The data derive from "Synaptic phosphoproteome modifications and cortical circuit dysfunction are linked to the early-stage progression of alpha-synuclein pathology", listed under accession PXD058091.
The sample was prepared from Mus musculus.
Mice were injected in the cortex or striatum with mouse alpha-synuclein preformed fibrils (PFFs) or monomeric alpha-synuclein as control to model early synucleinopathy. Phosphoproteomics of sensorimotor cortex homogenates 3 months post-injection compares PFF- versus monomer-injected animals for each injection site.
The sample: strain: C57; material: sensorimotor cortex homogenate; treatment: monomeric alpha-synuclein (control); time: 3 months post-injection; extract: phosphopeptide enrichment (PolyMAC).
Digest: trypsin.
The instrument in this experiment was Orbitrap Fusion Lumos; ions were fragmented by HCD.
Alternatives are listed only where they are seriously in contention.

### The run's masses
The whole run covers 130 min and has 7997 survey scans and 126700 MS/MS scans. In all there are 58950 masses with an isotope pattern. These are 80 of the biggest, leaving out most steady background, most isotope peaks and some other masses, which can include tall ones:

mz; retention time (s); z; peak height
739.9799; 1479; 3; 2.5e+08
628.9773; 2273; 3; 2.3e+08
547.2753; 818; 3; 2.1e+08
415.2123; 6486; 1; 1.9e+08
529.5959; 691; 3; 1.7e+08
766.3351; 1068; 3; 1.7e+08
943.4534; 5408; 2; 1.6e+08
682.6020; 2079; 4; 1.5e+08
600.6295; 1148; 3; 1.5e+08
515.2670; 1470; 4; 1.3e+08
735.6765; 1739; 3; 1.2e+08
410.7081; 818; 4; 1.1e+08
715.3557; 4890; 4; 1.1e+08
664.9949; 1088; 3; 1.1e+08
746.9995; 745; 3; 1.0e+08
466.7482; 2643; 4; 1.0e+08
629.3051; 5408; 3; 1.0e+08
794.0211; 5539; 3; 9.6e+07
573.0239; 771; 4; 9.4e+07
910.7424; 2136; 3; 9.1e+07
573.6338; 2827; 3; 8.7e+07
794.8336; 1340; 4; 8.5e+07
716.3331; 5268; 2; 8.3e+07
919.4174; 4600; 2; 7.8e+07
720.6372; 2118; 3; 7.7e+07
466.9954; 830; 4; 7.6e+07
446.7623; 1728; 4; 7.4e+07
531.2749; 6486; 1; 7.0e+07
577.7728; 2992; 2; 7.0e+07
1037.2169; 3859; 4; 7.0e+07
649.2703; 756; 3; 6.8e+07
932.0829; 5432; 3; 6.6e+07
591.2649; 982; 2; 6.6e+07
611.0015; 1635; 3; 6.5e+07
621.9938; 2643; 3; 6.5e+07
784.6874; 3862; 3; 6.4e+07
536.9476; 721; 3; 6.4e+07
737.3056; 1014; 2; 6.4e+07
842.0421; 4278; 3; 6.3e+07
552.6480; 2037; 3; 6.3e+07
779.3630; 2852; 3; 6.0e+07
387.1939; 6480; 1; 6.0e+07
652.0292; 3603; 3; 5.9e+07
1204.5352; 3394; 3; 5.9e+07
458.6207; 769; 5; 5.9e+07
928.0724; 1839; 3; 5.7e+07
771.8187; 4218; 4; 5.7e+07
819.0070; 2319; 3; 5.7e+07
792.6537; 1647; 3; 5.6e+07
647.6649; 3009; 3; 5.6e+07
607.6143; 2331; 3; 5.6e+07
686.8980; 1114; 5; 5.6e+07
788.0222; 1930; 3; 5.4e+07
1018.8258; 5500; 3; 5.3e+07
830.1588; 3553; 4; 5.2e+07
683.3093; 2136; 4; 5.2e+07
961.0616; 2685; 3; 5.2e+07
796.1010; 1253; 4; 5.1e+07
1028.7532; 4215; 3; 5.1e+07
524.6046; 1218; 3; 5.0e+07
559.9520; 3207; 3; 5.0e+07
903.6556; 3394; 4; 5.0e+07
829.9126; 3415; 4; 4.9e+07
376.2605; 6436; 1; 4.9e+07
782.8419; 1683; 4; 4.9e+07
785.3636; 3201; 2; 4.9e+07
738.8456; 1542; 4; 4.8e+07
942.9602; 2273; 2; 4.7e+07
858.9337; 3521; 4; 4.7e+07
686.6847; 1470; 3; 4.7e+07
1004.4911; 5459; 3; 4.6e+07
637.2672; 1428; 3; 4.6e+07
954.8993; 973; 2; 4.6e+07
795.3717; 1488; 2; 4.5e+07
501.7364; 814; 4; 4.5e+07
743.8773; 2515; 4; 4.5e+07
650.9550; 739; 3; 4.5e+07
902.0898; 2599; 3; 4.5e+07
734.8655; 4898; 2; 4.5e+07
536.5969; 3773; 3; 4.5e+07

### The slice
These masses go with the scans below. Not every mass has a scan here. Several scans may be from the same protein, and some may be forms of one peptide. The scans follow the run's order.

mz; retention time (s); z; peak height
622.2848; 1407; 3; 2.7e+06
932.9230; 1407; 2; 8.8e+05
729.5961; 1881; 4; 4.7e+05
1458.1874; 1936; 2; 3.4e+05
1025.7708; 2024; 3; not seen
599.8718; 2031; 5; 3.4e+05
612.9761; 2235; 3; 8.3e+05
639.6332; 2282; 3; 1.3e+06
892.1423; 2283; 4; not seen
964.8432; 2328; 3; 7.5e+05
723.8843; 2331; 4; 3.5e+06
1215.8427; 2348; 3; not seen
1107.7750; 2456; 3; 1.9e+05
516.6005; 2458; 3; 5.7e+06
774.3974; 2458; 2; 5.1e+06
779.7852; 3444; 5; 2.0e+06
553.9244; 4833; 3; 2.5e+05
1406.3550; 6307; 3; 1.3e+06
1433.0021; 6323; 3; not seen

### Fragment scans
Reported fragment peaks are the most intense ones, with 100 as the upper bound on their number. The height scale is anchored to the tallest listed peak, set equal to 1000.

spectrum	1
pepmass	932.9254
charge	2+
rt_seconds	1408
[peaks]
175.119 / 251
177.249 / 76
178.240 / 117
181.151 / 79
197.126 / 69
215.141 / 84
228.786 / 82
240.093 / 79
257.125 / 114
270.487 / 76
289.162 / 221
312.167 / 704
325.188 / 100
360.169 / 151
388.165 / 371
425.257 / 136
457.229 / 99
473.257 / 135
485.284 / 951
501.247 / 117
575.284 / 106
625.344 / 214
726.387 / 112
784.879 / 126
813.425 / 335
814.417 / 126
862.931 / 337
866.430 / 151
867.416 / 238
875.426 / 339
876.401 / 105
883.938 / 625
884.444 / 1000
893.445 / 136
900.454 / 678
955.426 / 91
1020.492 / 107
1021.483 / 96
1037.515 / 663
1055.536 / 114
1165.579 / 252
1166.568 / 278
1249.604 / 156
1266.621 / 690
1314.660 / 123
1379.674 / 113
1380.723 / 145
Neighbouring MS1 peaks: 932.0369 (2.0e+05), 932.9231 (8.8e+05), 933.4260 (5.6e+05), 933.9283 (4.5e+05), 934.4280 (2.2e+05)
Shortlist:
#1 AGAGMITQHSSTAS[+79.9663]PVNR 98%
Peak identities: 175.12: y1; 215.14: int IT; 257.13: b4; 289.16: y2; 360.17: a5; 388.17: b5; 473.26: a6; 485.28: y4; 501.25: b6; 625.34: y6-H3PO4; 726.39: y7-H3PO4; 813.43: y8-H3PO4; 867.42: b9; 883.94: parent-H3PO4 2+; 884.44: parent-H3PO4 2+ iso1; 900.45: y9-H3PO4; 1037.52: y10-H3PO4; 1165.58: y11-H3PO4; 1266.62: y12-H3PO4

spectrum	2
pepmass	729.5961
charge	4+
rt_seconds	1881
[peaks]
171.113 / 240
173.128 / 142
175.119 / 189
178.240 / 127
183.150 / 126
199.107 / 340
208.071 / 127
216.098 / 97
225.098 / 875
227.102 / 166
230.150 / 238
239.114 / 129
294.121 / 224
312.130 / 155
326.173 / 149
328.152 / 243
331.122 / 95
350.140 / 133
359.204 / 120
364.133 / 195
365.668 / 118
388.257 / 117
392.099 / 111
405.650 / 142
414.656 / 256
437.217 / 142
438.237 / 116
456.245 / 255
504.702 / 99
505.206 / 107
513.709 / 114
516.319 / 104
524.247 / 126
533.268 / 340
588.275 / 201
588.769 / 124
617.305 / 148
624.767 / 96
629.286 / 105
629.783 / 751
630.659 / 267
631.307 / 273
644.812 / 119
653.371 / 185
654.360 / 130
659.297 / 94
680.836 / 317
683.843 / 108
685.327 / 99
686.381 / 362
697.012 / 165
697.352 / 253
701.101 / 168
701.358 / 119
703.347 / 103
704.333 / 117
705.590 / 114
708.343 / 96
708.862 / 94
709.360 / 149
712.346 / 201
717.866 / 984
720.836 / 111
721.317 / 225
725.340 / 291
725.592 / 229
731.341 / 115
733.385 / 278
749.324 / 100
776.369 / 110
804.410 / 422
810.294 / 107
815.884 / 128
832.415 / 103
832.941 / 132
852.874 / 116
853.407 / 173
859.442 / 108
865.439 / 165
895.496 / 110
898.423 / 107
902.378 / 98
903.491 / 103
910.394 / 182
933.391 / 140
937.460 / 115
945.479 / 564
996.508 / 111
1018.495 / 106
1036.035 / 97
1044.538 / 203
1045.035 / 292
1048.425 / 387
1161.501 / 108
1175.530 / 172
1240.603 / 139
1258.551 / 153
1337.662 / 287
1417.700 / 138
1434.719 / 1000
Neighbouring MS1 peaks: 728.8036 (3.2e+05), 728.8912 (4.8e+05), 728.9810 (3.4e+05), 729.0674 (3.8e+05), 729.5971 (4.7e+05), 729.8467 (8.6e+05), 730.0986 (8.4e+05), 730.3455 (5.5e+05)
Shortlist:
#1 SHS[+79.9663]PTHTPTPETKPPTEDELHQQIK 75%
#2 SHSPT[+79.9663]HTPTPETKPPTEDELHQQIK 20%
#3 SHSPTHT[+79.9663]PTPETKPPTEDELHQQIK 5%
The fragments leave the site open.
Peak identities (first sequence): 225.10: b2; 294.12: b3-H3PO4; 328.15: int TPE; 364.13: b6 2+; 365.67: b7-H3PO4 2+; 388.26: y3; 392.10: b3; 405.65: b7-H2O 2+; 414.66: b7 2+; 437.22: int PTHT; 456.25: int PETK; 504.70: b9-H2O 2+; 505.21: b9-H2O 2+ iso1; 513.71: b9 2+; 516.32: y4; 629.29: b6-H3PO4; 630.66: y16 3+; 653.37: y5; 708.86: y12-H2O 2+; 709.36: y12-NH3 2+; 717.87: y12 2+; 725.34: parent-NH3 4+; 725.59: parent-NH3 4+ iso1; 810.29: b7-H2O; 895.50: y7; 945.48: y16 2+; 1036.04: y18-NH3 2+; 1044.54: y18 2+; 1045.04: y18 2+ iso1; 1240.60: y10; 1337.66: y11; 1417.70: y12-NH3; 1434.72: y12

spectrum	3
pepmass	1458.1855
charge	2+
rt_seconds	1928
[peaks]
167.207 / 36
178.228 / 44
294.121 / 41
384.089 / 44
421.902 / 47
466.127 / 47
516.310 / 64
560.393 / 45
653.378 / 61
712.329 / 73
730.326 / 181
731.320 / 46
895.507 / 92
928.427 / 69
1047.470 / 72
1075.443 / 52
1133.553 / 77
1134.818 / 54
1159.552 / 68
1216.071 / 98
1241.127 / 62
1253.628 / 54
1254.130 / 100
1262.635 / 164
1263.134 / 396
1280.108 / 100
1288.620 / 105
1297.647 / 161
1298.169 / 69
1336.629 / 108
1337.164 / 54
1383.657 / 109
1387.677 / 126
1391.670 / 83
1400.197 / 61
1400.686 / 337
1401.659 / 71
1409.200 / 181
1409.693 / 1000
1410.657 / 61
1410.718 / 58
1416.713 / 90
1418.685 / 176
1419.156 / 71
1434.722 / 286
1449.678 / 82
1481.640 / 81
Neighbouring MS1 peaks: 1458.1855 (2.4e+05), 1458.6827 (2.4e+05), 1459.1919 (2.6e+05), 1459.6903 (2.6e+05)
Shortlist:
#1 S[+79.9663]HSPTHTPTPETKPPTEDELHQQIK 50%
#2 SHS[+79.9663]PTHTPTPETKPPTEDELHQQIK 30%
The fragments leave the site open.
Peak identities (first sequence): 294.12: b3-H3PO4; 516.31: y4; 653.38: y5; 730.33: b7-H3PO4; 895.51: y7; 928.43: b9-H3PO4; 1075.44: b19 2+; 1253.63: y22-H2O 2+; 1254.13: y22-NH3 2+; 1262.64: y22 2+; 1263.13: y22 2+ iso1; 1297.65: y23-NH3 2+; 1383.66: b13-H3PO4; 1409.20: parent-H3PO4 2+; 1416.71: y12-H2O; 1434.72: y12; 1449.68: parent-NH3 2+; 1481.64: b13

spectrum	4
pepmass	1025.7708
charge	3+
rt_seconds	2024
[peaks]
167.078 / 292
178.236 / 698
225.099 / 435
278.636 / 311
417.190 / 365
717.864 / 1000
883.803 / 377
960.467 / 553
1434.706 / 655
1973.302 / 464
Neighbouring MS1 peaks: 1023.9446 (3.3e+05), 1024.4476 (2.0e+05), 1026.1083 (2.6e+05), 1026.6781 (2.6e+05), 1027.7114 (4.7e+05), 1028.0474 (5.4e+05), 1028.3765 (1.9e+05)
Shortlist:
#1 SHS[+79.9663]PTHT[+79.9663]PT[+79.9663]PETKPPTEDELHQQIK 25%
#2 SHS[+79.9663]PT[+79.9663]HT[+79.9663]PTPETKPPTEDELHQQIK 10%
#3 SHS[+79.9663]PT[+79.9663]HTPT[+79.9663]PETKPPTEDELHQQIK 5%
#4 SHS[+79.9663]PTHT[+79.9663]PTPET[+79.9663]KPPTEDELHQQIK 5%
The fragments leave the site open.
Peak identities (first sequence): 225.10: b2; 717.86: y12 2+; 1434.71: y12

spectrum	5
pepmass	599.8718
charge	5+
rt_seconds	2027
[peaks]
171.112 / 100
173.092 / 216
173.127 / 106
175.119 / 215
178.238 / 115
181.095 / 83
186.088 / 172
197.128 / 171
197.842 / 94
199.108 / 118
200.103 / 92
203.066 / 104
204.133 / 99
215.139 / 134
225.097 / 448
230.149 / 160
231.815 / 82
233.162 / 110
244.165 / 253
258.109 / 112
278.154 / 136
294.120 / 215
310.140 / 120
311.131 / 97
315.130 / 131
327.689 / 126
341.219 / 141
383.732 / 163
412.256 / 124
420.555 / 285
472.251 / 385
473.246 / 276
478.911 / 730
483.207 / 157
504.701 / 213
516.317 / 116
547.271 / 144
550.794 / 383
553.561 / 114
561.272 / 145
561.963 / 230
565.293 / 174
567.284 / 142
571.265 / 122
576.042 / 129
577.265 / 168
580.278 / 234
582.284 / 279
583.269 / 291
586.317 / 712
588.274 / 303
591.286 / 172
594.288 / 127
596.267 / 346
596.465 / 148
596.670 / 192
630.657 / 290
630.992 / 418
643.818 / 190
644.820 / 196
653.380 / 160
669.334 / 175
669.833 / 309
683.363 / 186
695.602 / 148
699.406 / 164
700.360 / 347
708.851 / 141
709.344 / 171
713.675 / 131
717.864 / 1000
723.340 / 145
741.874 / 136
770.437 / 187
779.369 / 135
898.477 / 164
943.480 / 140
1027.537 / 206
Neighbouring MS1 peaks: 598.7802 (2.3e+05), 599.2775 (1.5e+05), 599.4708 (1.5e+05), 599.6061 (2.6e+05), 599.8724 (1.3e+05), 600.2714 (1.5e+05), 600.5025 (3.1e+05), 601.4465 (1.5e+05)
Shortlist:
#1 SHS[+79.9663]PTHT[+79.9663]PTPETKPPTEDELHQQIK 45%
#2 SHS[+79.9663]PTHTPT[+79.9663]PETKPPTEDELHQQIK 20%
#3 SHS[+79.9663]PT[+79.9663]HTPTPETKPPTEDELHQQIK 10%
#4 SHSPTHT[+79.9663]PT[+79.9663]PETKPPTEDELHQQIK 5%
The fragments leave the site open.
Peak identities (first sequence): 225.10: b2; 294.12: b3-H3PO4; 383.73: y6 2+; 478.91: y12 3+; 504.70: b9-H3PO4 2+; 516.32: y4; 553.56: b14 3+; 561.27: y9-H2O 2+; 580.28: parent-H3PO4 5+; 596.27: parent-H2O 5+; 596.47: parent-NH3 5+; 596.67: parent-NH3 5+ iso1; 630.66: y16 3+; 630.99: y16 3+ iso1; 653.38: y5; 669.33: y11 2+; 708.85: y12-H2O 2+; 709.34: y12-NH3 2+; 717.86: y12 2+

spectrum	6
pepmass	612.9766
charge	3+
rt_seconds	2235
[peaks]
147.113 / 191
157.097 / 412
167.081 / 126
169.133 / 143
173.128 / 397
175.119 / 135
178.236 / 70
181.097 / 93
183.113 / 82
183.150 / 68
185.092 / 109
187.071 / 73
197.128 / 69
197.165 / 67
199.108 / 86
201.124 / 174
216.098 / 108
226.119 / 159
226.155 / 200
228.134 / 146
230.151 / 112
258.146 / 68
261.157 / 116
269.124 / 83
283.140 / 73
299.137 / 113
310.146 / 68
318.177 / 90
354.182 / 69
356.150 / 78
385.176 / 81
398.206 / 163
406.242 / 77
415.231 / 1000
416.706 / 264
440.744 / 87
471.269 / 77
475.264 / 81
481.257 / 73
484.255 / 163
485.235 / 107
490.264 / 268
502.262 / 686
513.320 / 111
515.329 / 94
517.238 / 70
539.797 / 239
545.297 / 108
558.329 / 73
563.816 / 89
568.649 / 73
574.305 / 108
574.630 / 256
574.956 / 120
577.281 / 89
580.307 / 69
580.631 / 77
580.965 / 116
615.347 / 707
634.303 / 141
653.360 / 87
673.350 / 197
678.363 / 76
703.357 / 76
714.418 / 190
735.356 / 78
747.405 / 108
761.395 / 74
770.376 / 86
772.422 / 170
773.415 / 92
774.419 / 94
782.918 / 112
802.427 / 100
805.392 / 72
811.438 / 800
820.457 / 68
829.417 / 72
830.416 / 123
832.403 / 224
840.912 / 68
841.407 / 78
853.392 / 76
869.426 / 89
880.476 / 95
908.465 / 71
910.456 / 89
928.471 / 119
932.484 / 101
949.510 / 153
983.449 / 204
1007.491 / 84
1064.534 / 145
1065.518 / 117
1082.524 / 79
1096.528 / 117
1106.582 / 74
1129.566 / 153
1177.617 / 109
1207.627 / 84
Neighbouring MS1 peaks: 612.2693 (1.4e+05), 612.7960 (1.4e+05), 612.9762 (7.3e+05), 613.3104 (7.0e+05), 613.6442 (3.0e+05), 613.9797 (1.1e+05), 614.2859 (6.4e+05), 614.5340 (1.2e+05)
Shortlist:
#1 VGASTKLDSS[+79.9663]PVLSPGNK 80%
#2 VGASTKLDS[+79.9663]SPVLSPGNK 15%
The fragments leave the site open.
Peak identities (first sequence): 147.11: y1; 157.10: b2; 216.10: int GAS; 228.13: b3; 261.16: y2; 269.12: int PGN; 318.18: y3; 398.21: b5-H2O; 406.24: y8 2+; 415.23: y4; 440.74: y9-H3PO4 2+; 484.26: y5-H2O; 485.24: y5-NH3; 502.26: y5; 580.31: parent-H3PO4 3+; 615.35: y6; 714.42: y7; 772.42: b8; 805.39: y15 2+; 832.40: y16-NH3 2+; 840.91: y16 2+; 841.41: y16 2+ iso1; 869.43: y17 2+; 880.48: y9-H3PO4; 928.47: b10-H3PO4

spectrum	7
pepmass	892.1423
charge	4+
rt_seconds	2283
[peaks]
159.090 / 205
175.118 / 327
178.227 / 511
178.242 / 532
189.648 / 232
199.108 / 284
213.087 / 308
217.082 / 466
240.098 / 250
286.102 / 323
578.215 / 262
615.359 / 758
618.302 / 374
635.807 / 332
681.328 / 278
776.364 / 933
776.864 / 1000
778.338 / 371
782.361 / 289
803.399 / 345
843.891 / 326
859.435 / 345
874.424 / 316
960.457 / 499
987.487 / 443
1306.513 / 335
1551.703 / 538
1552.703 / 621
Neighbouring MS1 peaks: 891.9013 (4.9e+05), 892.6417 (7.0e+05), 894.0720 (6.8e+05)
Shortlist:
#1 TDSFSNTASS[+79.9663]PDATSPTGPLPSDQHQEDSGKAPR 20%
#2 TDSFSNTASSPDATS[+79.9663]PTGPLPSDQHQEDSGKAPR 15%
#3 TDS[+79.9663]FSNTASSPDATSPTGPLPSDQHQEDSGKAPR 5%
#4 TDSFSNTAS[+79.9663]SPDATSPTGPLPSDQHQEDSGKAPR 5%
The fragments leave the site open.
Peak identities (first sequence): 175.12: y1; 199.11: int PT; 213.09: int PD; 217.08: b2; 286.10: b3-H2O; 615.36: y6; 618.30: y11-NH3 2+; 776.36: y14 2+; 776.86: y14 2+ iso1; 859.44: y8; 960.46: y18 2+; 987.49: y9; 1551.70: y14; 1552.70: y14 iso1

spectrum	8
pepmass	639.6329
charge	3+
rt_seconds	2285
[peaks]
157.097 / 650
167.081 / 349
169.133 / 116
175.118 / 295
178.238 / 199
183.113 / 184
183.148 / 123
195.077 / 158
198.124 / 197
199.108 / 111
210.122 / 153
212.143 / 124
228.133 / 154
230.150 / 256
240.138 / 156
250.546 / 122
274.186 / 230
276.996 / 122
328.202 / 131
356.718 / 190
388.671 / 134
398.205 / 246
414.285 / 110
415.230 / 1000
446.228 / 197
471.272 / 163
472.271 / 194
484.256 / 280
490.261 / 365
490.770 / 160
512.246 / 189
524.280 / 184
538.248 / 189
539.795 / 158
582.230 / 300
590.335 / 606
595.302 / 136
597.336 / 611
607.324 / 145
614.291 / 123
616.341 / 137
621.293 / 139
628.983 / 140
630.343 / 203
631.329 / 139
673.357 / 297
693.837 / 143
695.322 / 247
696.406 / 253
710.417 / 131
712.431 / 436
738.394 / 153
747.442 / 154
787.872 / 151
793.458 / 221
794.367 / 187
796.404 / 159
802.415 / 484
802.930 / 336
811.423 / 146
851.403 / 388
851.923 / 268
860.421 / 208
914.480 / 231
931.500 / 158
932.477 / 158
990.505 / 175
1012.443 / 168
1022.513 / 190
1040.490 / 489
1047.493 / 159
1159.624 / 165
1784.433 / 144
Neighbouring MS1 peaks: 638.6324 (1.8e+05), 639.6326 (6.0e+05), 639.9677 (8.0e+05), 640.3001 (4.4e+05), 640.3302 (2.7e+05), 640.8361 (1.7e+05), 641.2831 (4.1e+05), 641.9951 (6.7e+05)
Shortlist:
#1 VGASTKLDSS[+79.9663]PVLS[+79.9663]PGNK 60%
#2 VGASTKLDS[+79.9663]SPVLS[+79.9663]PGNK 30%
The fragments leave the site open.
Peak identities (first sequence): 157.10: b2; 210.12: b3-H2O; 228.13: b3; 398.21: b5-H2O; 415.23: y4; 446.23: y8 2+; 484.26: y5-H3PO4; 582.23: y5; 597.34: y6-H3PO4; 695.32: y6; 696.41: y7-H3PO4; 793.46: y8-H3PO4; 794.37: y7; 796.40: y15-H3PO4 2+; 860.42: y17-H3PO4 2+; 1047.49: y10-H3PO4

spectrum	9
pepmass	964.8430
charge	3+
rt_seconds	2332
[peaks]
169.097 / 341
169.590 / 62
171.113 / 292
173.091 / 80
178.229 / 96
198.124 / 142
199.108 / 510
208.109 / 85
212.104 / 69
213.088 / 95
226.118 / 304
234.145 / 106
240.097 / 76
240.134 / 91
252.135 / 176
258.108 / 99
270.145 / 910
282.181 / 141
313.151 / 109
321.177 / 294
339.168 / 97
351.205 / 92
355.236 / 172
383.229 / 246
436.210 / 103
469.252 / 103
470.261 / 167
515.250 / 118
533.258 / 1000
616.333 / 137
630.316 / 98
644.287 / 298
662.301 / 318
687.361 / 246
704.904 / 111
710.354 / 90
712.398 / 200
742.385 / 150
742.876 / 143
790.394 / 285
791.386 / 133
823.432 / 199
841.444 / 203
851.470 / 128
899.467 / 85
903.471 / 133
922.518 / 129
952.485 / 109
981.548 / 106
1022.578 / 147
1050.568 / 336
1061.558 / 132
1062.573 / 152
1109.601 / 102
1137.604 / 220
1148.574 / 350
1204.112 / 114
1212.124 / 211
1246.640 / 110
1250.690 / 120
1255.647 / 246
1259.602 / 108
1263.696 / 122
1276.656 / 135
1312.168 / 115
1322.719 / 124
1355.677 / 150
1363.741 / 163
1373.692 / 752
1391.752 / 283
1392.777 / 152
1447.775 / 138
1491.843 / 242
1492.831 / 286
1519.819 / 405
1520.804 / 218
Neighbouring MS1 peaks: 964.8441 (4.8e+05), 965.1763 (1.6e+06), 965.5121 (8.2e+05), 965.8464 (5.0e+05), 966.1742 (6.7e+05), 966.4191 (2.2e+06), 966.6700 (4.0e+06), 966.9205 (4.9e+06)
Shortlist:
#1 TPALSPQRPLTTQQPQSGTLKEPDSSK 99%
Peak identities: 169.10: int PA; 171.11: a2; 198.12: int PQ-CO; 199.11: b2; 213.09: int PD; 226.12: int PQ; 234.15: y2; 252.14: b3-H2O; 270.15: b3; 282.18: int PAL; 313.15: int SPQ; 321.18: y3; 355.24: a4; 383.23: b4; 436.21: y4; 469.25: int SPQR; 470.26: b5; 515.25: y5-H2O; 533.26: y5; 630.32: y12-NH3 2+; 644.29: y6-H2O; 662.30: y6; 687.36: y13 2+; 742.39: y14-H2O 2+; 742.88: y14-NH3 2+; 790.39: y7; 851.47: b8; 903.47: y8; 1061.56: y10; 1148.57: y11; 1212.12: y22 2+; 1246.64: y23-H2O 2+; 1255.65: y23 2+; 1259.60: y12-NH3; 1263.70: b12; 1276.66: y12; 1312.17: y24 2+; 1355.68: y13-H2O; 1373.69: y13; 1391.75: b13; 1519.82: b14

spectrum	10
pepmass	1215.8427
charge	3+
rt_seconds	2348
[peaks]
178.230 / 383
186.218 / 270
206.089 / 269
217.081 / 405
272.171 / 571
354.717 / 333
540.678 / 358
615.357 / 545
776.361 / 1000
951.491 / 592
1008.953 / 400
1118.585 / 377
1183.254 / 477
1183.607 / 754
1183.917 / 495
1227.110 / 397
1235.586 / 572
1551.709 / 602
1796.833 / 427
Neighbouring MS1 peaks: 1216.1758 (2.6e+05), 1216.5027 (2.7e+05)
Shortlist:
#1 TDSFSNTASS[+79.9663]PDATS[+79.9663]PTGPLPSDQHQEDSGKAPR 20%
#2 TDSFSNTASS[+79.9663]PDAT[+79.9663]SPTGPLPSDQHQEDSGKAPR 5%
#3 TDSFS[+79.9663]NTASSPDATS[+79.9663]PTGPLPSDQHQEDSGKAPR 5%
The fragments leave the site open.
Peak identities (first sequence): 217.08: b2; 272.17: y2; 615.36: y6; 776.36: y14 2+; 1235.59: y11-NH3; 1551.71: y14

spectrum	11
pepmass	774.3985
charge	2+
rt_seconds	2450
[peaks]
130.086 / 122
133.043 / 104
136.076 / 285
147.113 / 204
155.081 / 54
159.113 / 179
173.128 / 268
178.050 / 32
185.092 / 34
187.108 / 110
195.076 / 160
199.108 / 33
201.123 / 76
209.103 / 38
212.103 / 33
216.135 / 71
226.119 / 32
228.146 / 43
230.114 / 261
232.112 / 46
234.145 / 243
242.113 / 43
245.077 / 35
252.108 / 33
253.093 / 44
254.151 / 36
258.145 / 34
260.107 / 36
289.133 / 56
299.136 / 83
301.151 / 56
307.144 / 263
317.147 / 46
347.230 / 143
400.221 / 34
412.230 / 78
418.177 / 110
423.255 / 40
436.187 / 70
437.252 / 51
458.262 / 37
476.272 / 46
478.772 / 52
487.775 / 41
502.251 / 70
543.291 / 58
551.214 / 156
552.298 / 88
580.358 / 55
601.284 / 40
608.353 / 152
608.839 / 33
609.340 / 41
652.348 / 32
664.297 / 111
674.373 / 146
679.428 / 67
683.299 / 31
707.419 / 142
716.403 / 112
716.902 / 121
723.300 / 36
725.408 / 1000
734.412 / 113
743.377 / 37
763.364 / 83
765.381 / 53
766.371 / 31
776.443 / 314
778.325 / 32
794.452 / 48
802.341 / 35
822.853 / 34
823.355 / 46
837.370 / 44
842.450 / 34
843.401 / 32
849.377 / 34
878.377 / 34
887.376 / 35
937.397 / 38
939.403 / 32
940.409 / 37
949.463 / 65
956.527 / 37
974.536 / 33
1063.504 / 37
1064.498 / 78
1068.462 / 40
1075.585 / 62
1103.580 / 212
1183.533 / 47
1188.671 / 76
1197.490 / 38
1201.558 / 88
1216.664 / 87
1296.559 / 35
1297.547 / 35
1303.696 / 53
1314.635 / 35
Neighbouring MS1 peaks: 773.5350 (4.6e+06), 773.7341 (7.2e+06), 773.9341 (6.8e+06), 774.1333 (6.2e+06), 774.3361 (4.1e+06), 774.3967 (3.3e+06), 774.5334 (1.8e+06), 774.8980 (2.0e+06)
Shortlist:
#1 RAPSPVVS[+79.9663]PTELSK 98%
Peak identities: 130.09: y1-NH3; 147.11: y1; 173.13: int LS-CO; 185.09: int PS; 199.11: int PT; 201.12: int LS; 216.14: y2-H2O; 228.15: b2; 234.15: y2; 347.23: y3; 412.23: b4; 437.25: b9-H3PO4 2+; 458.26: y4-H2O; 476.27: y4; 487.78: b10-H3PO4 2+; 552.30: b11-H3PO4 2+; 580.36: a6; 601.28: b11 2+; 608.35: b6; 608.84: b12-H3PO4 2+; 609.34: b12-H3PO4 2+ iso1; 652.35: b13-H3PO4 2+; 674.37: y6; 679.43: a7; 707.42: b7; 725.41: parent-H3PO4 2+; 765.38: parent-H2O 2+; 776.44: b8-H3PO4; 823.36: y7-H2O; 974.54: b10-H3PO4; 1103.58: b11-H3PO4; 1201.56: b11; 1216.66: b12-H3PO4; 1303.70: b13-H3PO4; 1314.64: b12

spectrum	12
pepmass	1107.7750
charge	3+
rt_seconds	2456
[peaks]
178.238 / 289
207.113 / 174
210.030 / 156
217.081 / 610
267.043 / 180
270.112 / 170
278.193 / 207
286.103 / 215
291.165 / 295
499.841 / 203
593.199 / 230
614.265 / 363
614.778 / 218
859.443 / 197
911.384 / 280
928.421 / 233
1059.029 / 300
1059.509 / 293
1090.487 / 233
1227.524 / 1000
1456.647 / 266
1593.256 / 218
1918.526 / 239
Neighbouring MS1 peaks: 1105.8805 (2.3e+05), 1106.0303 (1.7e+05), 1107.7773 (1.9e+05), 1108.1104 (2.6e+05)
Shortlist: unidentified

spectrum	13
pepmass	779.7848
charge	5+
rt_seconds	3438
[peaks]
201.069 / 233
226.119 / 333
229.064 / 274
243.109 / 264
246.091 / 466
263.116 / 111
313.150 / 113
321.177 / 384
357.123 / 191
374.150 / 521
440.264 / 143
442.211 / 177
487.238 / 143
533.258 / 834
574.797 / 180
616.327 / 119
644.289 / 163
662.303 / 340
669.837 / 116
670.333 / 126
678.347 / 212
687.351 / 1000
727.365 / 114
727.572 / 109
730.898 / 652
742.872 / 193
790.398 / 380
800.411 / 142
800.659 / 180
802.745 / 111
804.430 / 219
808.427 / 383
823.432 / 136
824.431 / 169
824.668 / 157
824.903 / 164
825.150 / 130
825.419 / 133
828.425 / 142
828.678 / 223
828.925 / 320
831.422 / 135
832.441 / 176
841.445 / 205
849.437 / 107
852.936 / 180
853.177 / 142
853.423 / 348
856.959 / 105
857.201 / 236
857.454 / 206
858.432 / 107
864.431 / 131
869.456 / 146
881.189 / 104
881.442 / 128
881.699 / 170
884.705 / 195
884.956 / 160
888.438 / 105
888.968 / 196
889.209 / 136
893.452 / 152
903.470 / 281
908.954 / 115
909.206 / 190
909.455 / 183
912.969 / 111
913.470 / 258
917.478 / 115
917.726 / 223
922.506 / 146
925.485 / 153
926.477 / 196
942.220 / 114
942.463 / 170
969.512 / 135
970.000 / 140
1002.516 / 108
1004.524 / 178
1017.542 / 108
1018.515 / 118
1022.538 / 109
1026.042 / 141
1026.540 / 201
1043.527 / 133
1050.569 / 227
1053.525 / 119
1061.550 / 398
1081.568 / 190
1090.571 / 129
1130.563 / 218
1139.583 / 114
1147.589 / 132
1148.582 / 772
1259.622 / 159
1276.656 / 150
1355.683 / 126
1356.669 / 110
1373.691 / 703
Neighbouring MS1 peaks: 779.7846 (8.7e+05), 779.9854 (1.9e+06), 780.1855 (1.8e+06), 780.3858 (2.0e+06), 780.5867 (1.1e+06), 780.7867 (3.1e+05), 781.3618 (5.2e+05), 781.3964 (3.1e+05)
Against scan 9, this peptide measures about 1002.38 Da heavier. Recurring here: scan 9's y6, y7, y8, y10, y11, y12, y13 and y13 2+.
Shortlist:
#1 MNQLLS[+79.9663]RTPALS[+79.9663]PQRPLTTQQPQSGTLKEPDSSK 50%
#2 MNQLLS[+79.9663]RT[+79.9663]PALSPQRPLTTQQPQSGTLKEPDSSK 15%
#3 MNQLLS[+79.9663]RTPALSPQRPLT[+79.9663]TQQPQSGTLKEPDSSK 10%
#4 MNQLLS[+79.9663]RTPALSPQRPLTT[+79.9663]QQPQSGTLKEPDSSK 10%
The fragments leave the site open.
Peak identities (first sequence): 226.12: int PQ; 229.06: b2-NH3; 243.11: int NQ; 246.09: b2; 313.15: int PQS; 321.18: y3; 357.12: b3-NH3; 374.15: b3; 487.24: b4; 533.26: y5; 574.80: y11 2+; 644.29: y6-H2O; 662.30: y6; 678.35: y13-H2O 2+; 687.35: y13 2+; 742.87: y14-NH3 2+; 790.40: y7; 808.43: y22 3+; 903.47: y8; 926.48: b8-H3PO4; 1004.52: y9; 1043.53: y28 3+; 1061.55: y10; 1090.57: y20-H2O 2+; 1130.56: y11-H2O; 1148.58: y11; 1259.62: y12-NH3; 1276.66: y12; 1355.68: y13-H2O; 1356.67: y13-NH3; 1373.69: y13

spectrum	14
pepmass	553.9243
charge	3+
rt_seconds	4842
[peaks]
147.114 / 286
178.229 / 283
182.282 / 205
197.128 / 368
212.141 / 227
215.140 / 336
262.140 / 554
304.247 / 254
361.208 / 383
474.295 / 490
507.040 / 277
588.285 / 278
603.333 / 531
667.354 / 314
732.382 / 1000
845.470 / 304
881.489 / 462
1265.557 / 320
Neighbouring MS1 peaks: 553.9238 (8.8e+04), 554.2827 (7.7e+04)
Shortlist:
#1 S[+79.9663]KSMTAELEELVDK 40%
#2 SKS[+79.9663]MTAELEELVDK 35%
#3 SKSMT[+79.9663]AELEELVDK 20%
The fragments leave the site open.
Peak identities (first sequence): 147.11: y1; 262.14: y2; 361.21: y3; 474.30: y4; 588.29: b6-H3PO4; 603.33: y5; 732.38: y6; 845.47: y7

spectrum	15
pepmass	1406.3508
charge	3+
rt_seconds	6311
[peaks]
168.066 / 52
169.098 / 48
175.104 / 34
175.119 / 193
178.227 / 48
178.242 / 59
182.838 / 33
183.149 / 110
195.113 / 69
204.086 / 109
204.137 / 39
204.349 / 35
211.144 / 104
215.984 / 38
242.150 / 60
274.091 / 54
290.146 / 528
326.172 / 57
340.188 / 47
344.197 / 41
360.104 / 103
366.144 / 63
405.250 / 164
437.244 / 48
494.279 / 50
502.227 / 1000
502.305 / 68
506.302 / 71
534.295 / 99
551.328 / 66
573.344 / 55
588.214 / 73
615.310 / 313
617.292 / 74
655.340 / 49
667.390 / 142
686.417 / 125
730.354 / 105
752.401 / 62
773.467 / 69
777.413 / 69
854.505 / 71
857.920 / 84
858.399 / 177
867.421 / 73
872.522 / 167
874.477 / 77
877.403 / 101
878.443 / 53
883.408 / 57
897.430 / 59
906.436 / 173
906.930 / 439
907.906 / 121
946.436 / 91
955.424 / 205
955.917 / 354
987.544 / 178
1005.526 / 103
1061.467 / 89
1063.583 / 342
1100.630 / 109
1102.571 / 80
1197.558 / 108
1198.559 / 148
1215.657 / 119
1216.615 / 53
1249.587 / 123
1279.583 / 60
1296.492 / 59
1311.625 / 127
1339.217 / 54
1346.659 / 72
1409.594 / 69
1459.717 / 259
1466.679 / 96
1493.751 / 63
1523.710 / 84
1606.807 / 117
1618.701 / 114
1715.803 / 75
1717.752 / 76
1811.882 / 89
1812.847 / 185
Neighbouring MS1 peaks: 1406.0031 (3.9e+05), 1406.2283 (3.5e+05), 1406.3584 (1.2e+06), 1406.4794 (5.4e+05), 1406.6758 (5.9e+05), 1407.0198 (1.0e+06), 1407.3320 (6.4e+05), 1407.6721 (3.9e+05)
Shortlist:
#1 IPPPPLASVDLDEDFLFTEPLPPPLEFAN[+0.9840]S[+79.9663]FDIPDDR 90%
Peak identities: 175.12: y1; 183.15: a2; 195.11: int PP; 211.14: b2; 290.15: y2; 326.17: int DIP; 340.19: int EPL; 360.10: int DED; 405.25: b4; 502.23: y4; 502.31: b5; 534.30: int PPPLE; 573.34: int PPPPLA; 615.31: y5; 686.42: b7; 773.47: b8; 854.51: b9-H2O; 858.40: y15-H3PO4 2+; 872.52: b9; 877.40: y7; 906.93: y16-H3PO4 2+; 946.44: y8-H3PO4; 955.92: y16 2+; 987.54: b10; 1061.47: y9-H3PO4; 1100.63: b11; 1215.66: b12; 1249.59: y21 2+; 1279.58: y11-H3PO4; 1459.72: b14; 1606.81: b15; 1715.80: y15-H3PO4; 1812.85: y16-H3PO4

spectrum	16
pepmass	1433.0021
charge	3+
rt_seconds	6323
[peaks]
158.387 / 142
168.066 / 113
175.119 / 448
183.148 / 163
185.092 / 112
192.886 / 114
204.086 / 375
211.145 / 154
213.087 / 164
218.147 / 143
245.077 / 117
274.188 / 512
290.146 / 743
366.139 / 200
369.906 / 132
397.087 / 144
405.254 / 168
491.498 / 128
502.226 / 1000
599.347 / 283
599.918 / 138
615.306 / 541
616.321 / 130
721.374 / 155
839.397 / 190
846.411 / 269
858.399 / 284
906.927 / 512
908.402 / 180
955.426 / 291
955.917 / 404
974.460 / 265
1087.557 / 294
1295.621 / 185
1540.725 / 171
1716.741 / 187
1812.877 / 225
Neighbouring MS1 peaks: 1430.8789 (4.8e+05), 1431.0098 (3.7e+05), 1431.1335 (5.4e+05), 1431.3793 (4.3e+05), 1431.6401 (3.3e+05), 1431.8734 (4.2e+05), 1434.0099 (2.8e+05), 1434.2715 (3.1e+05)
Compared with scan 15, the neutral mass is about 79.95 Da heavier. The peaks in common include scan 15's b2, b4, y1, y2, y4, y5 and y16 2+. Shifted by that mass: that scan's b12 to 1295.62.
Shortlist:
#1 IPPPPLAS[+79.9663]VDLDEDFLFTEPLPPPLEFAN[+0.9840]S[+79.9663]FDIPDDR 90%
Peak identities: 175.12: y1; 183.15: a2; 185.09: int PD-CO; 211.15: b2; 213.09: int PD; 245.08: int DE; 290.15: y2; 405.25: b4; 502.23: y4; 615.31: y5; 858.40: y15-H3PO4 2+; 906.93: y16-H3PO4 2+; 955.92: y16 2+; 1295.62: b12; 1716.74: y14

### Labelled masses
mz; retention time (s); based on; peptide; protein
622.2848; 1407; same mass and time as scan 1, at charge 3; AGAGMITQHSSTAS[+79.9663]PVNR; Sltm
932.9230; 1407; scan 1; AGAGMITQHSSTAS[+79.9663]PVNR; Sltm
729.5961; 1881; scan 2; SHS[+79.9663]PTHTPTPETKPPTEDELHQQIK (site uncertain); Rgs7
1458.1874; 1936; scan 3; S[+79.9663]HSPTHTPTPETKPPTEDELHQQIK (site uncertain); Rgs7
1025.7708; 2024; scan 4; SHS[+79.9663]PTHT[+79.9663]PT[+79.9663]PETKPPTEDELHQQIK (only a guess); Rgs7, if the peptide is right
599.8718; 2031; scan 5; SHS[+79.9663]PTHT[+79.9663]PTPETKPPTEDELHQQIK (site uncertain); Rgs7
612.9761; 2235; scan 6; VGASTKLDSS[+79.9663]PVLSPGNK (site uncertain); Mink1
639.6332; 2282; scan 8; VGASTKLDSS[+79.9663]PVLS[+79.9663]PGNK (site uncertain); Mink1
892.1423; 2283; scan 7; TDSFSNTASS[+79.9663]PDATSPTGPLPSDQHQEDSGKAPR (only a guess); Arhgap25, if the peptide is right
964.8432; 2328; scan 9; TPALSPQRPLTTQQPQSGTLKEPDSSK; Syn2
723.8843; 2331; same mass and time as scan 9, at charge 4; TPALSPQRPLTTQQPQSGTLKEPDSSK; Syn2
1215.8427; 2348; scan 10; TDSFSNTASS[+79.9663]PDATS[+79.9663]PTGPLPSDQHQEDSGKAPR (only a guess); Arhgap25, if the peptide is right
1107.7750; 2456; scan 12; no label; -
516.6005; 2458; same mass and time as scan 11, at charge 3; RAPSPVVS[+79.9663]PTELSK; Shank2
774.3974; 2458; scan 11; RAPSPVVS[+79.9663]PTELSK; Shank2
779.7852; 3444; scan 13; MNQLLS[+79.9663]RTPALS[+79.9663]PQRPLTTQQPQSGTLKEPDSSK (site uncertain); Syn2
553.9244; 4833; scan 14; S[+79.9663]KSMTAELEELVDK (site uncertain); a variant or close relative of Shank2
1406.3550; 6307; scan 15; IPPPPLASVDLDEDFLFTEPLPPPLEFAN[+0.9840]S[+79.9663]FDIPDDR; Shank2
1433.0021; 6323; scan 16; IPPPPLAS[+79.9663]VDLDEDFLFTEPLPPPLEFAN[+0.9840]S[+79.9663]FDIPDDR; Shank2

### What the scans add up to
- Scans 9 and 13: 2 peptides of Synapsin-2 (Syn2, Q64332). These scans cover residues 415-448 of its 586 residues.
- Scans 11, 14, 15 and 16: 3 peptides of SH3 and multiple ankyrin repeat domains protein 2 (Shank2, Q80Z38) or of its close relatives.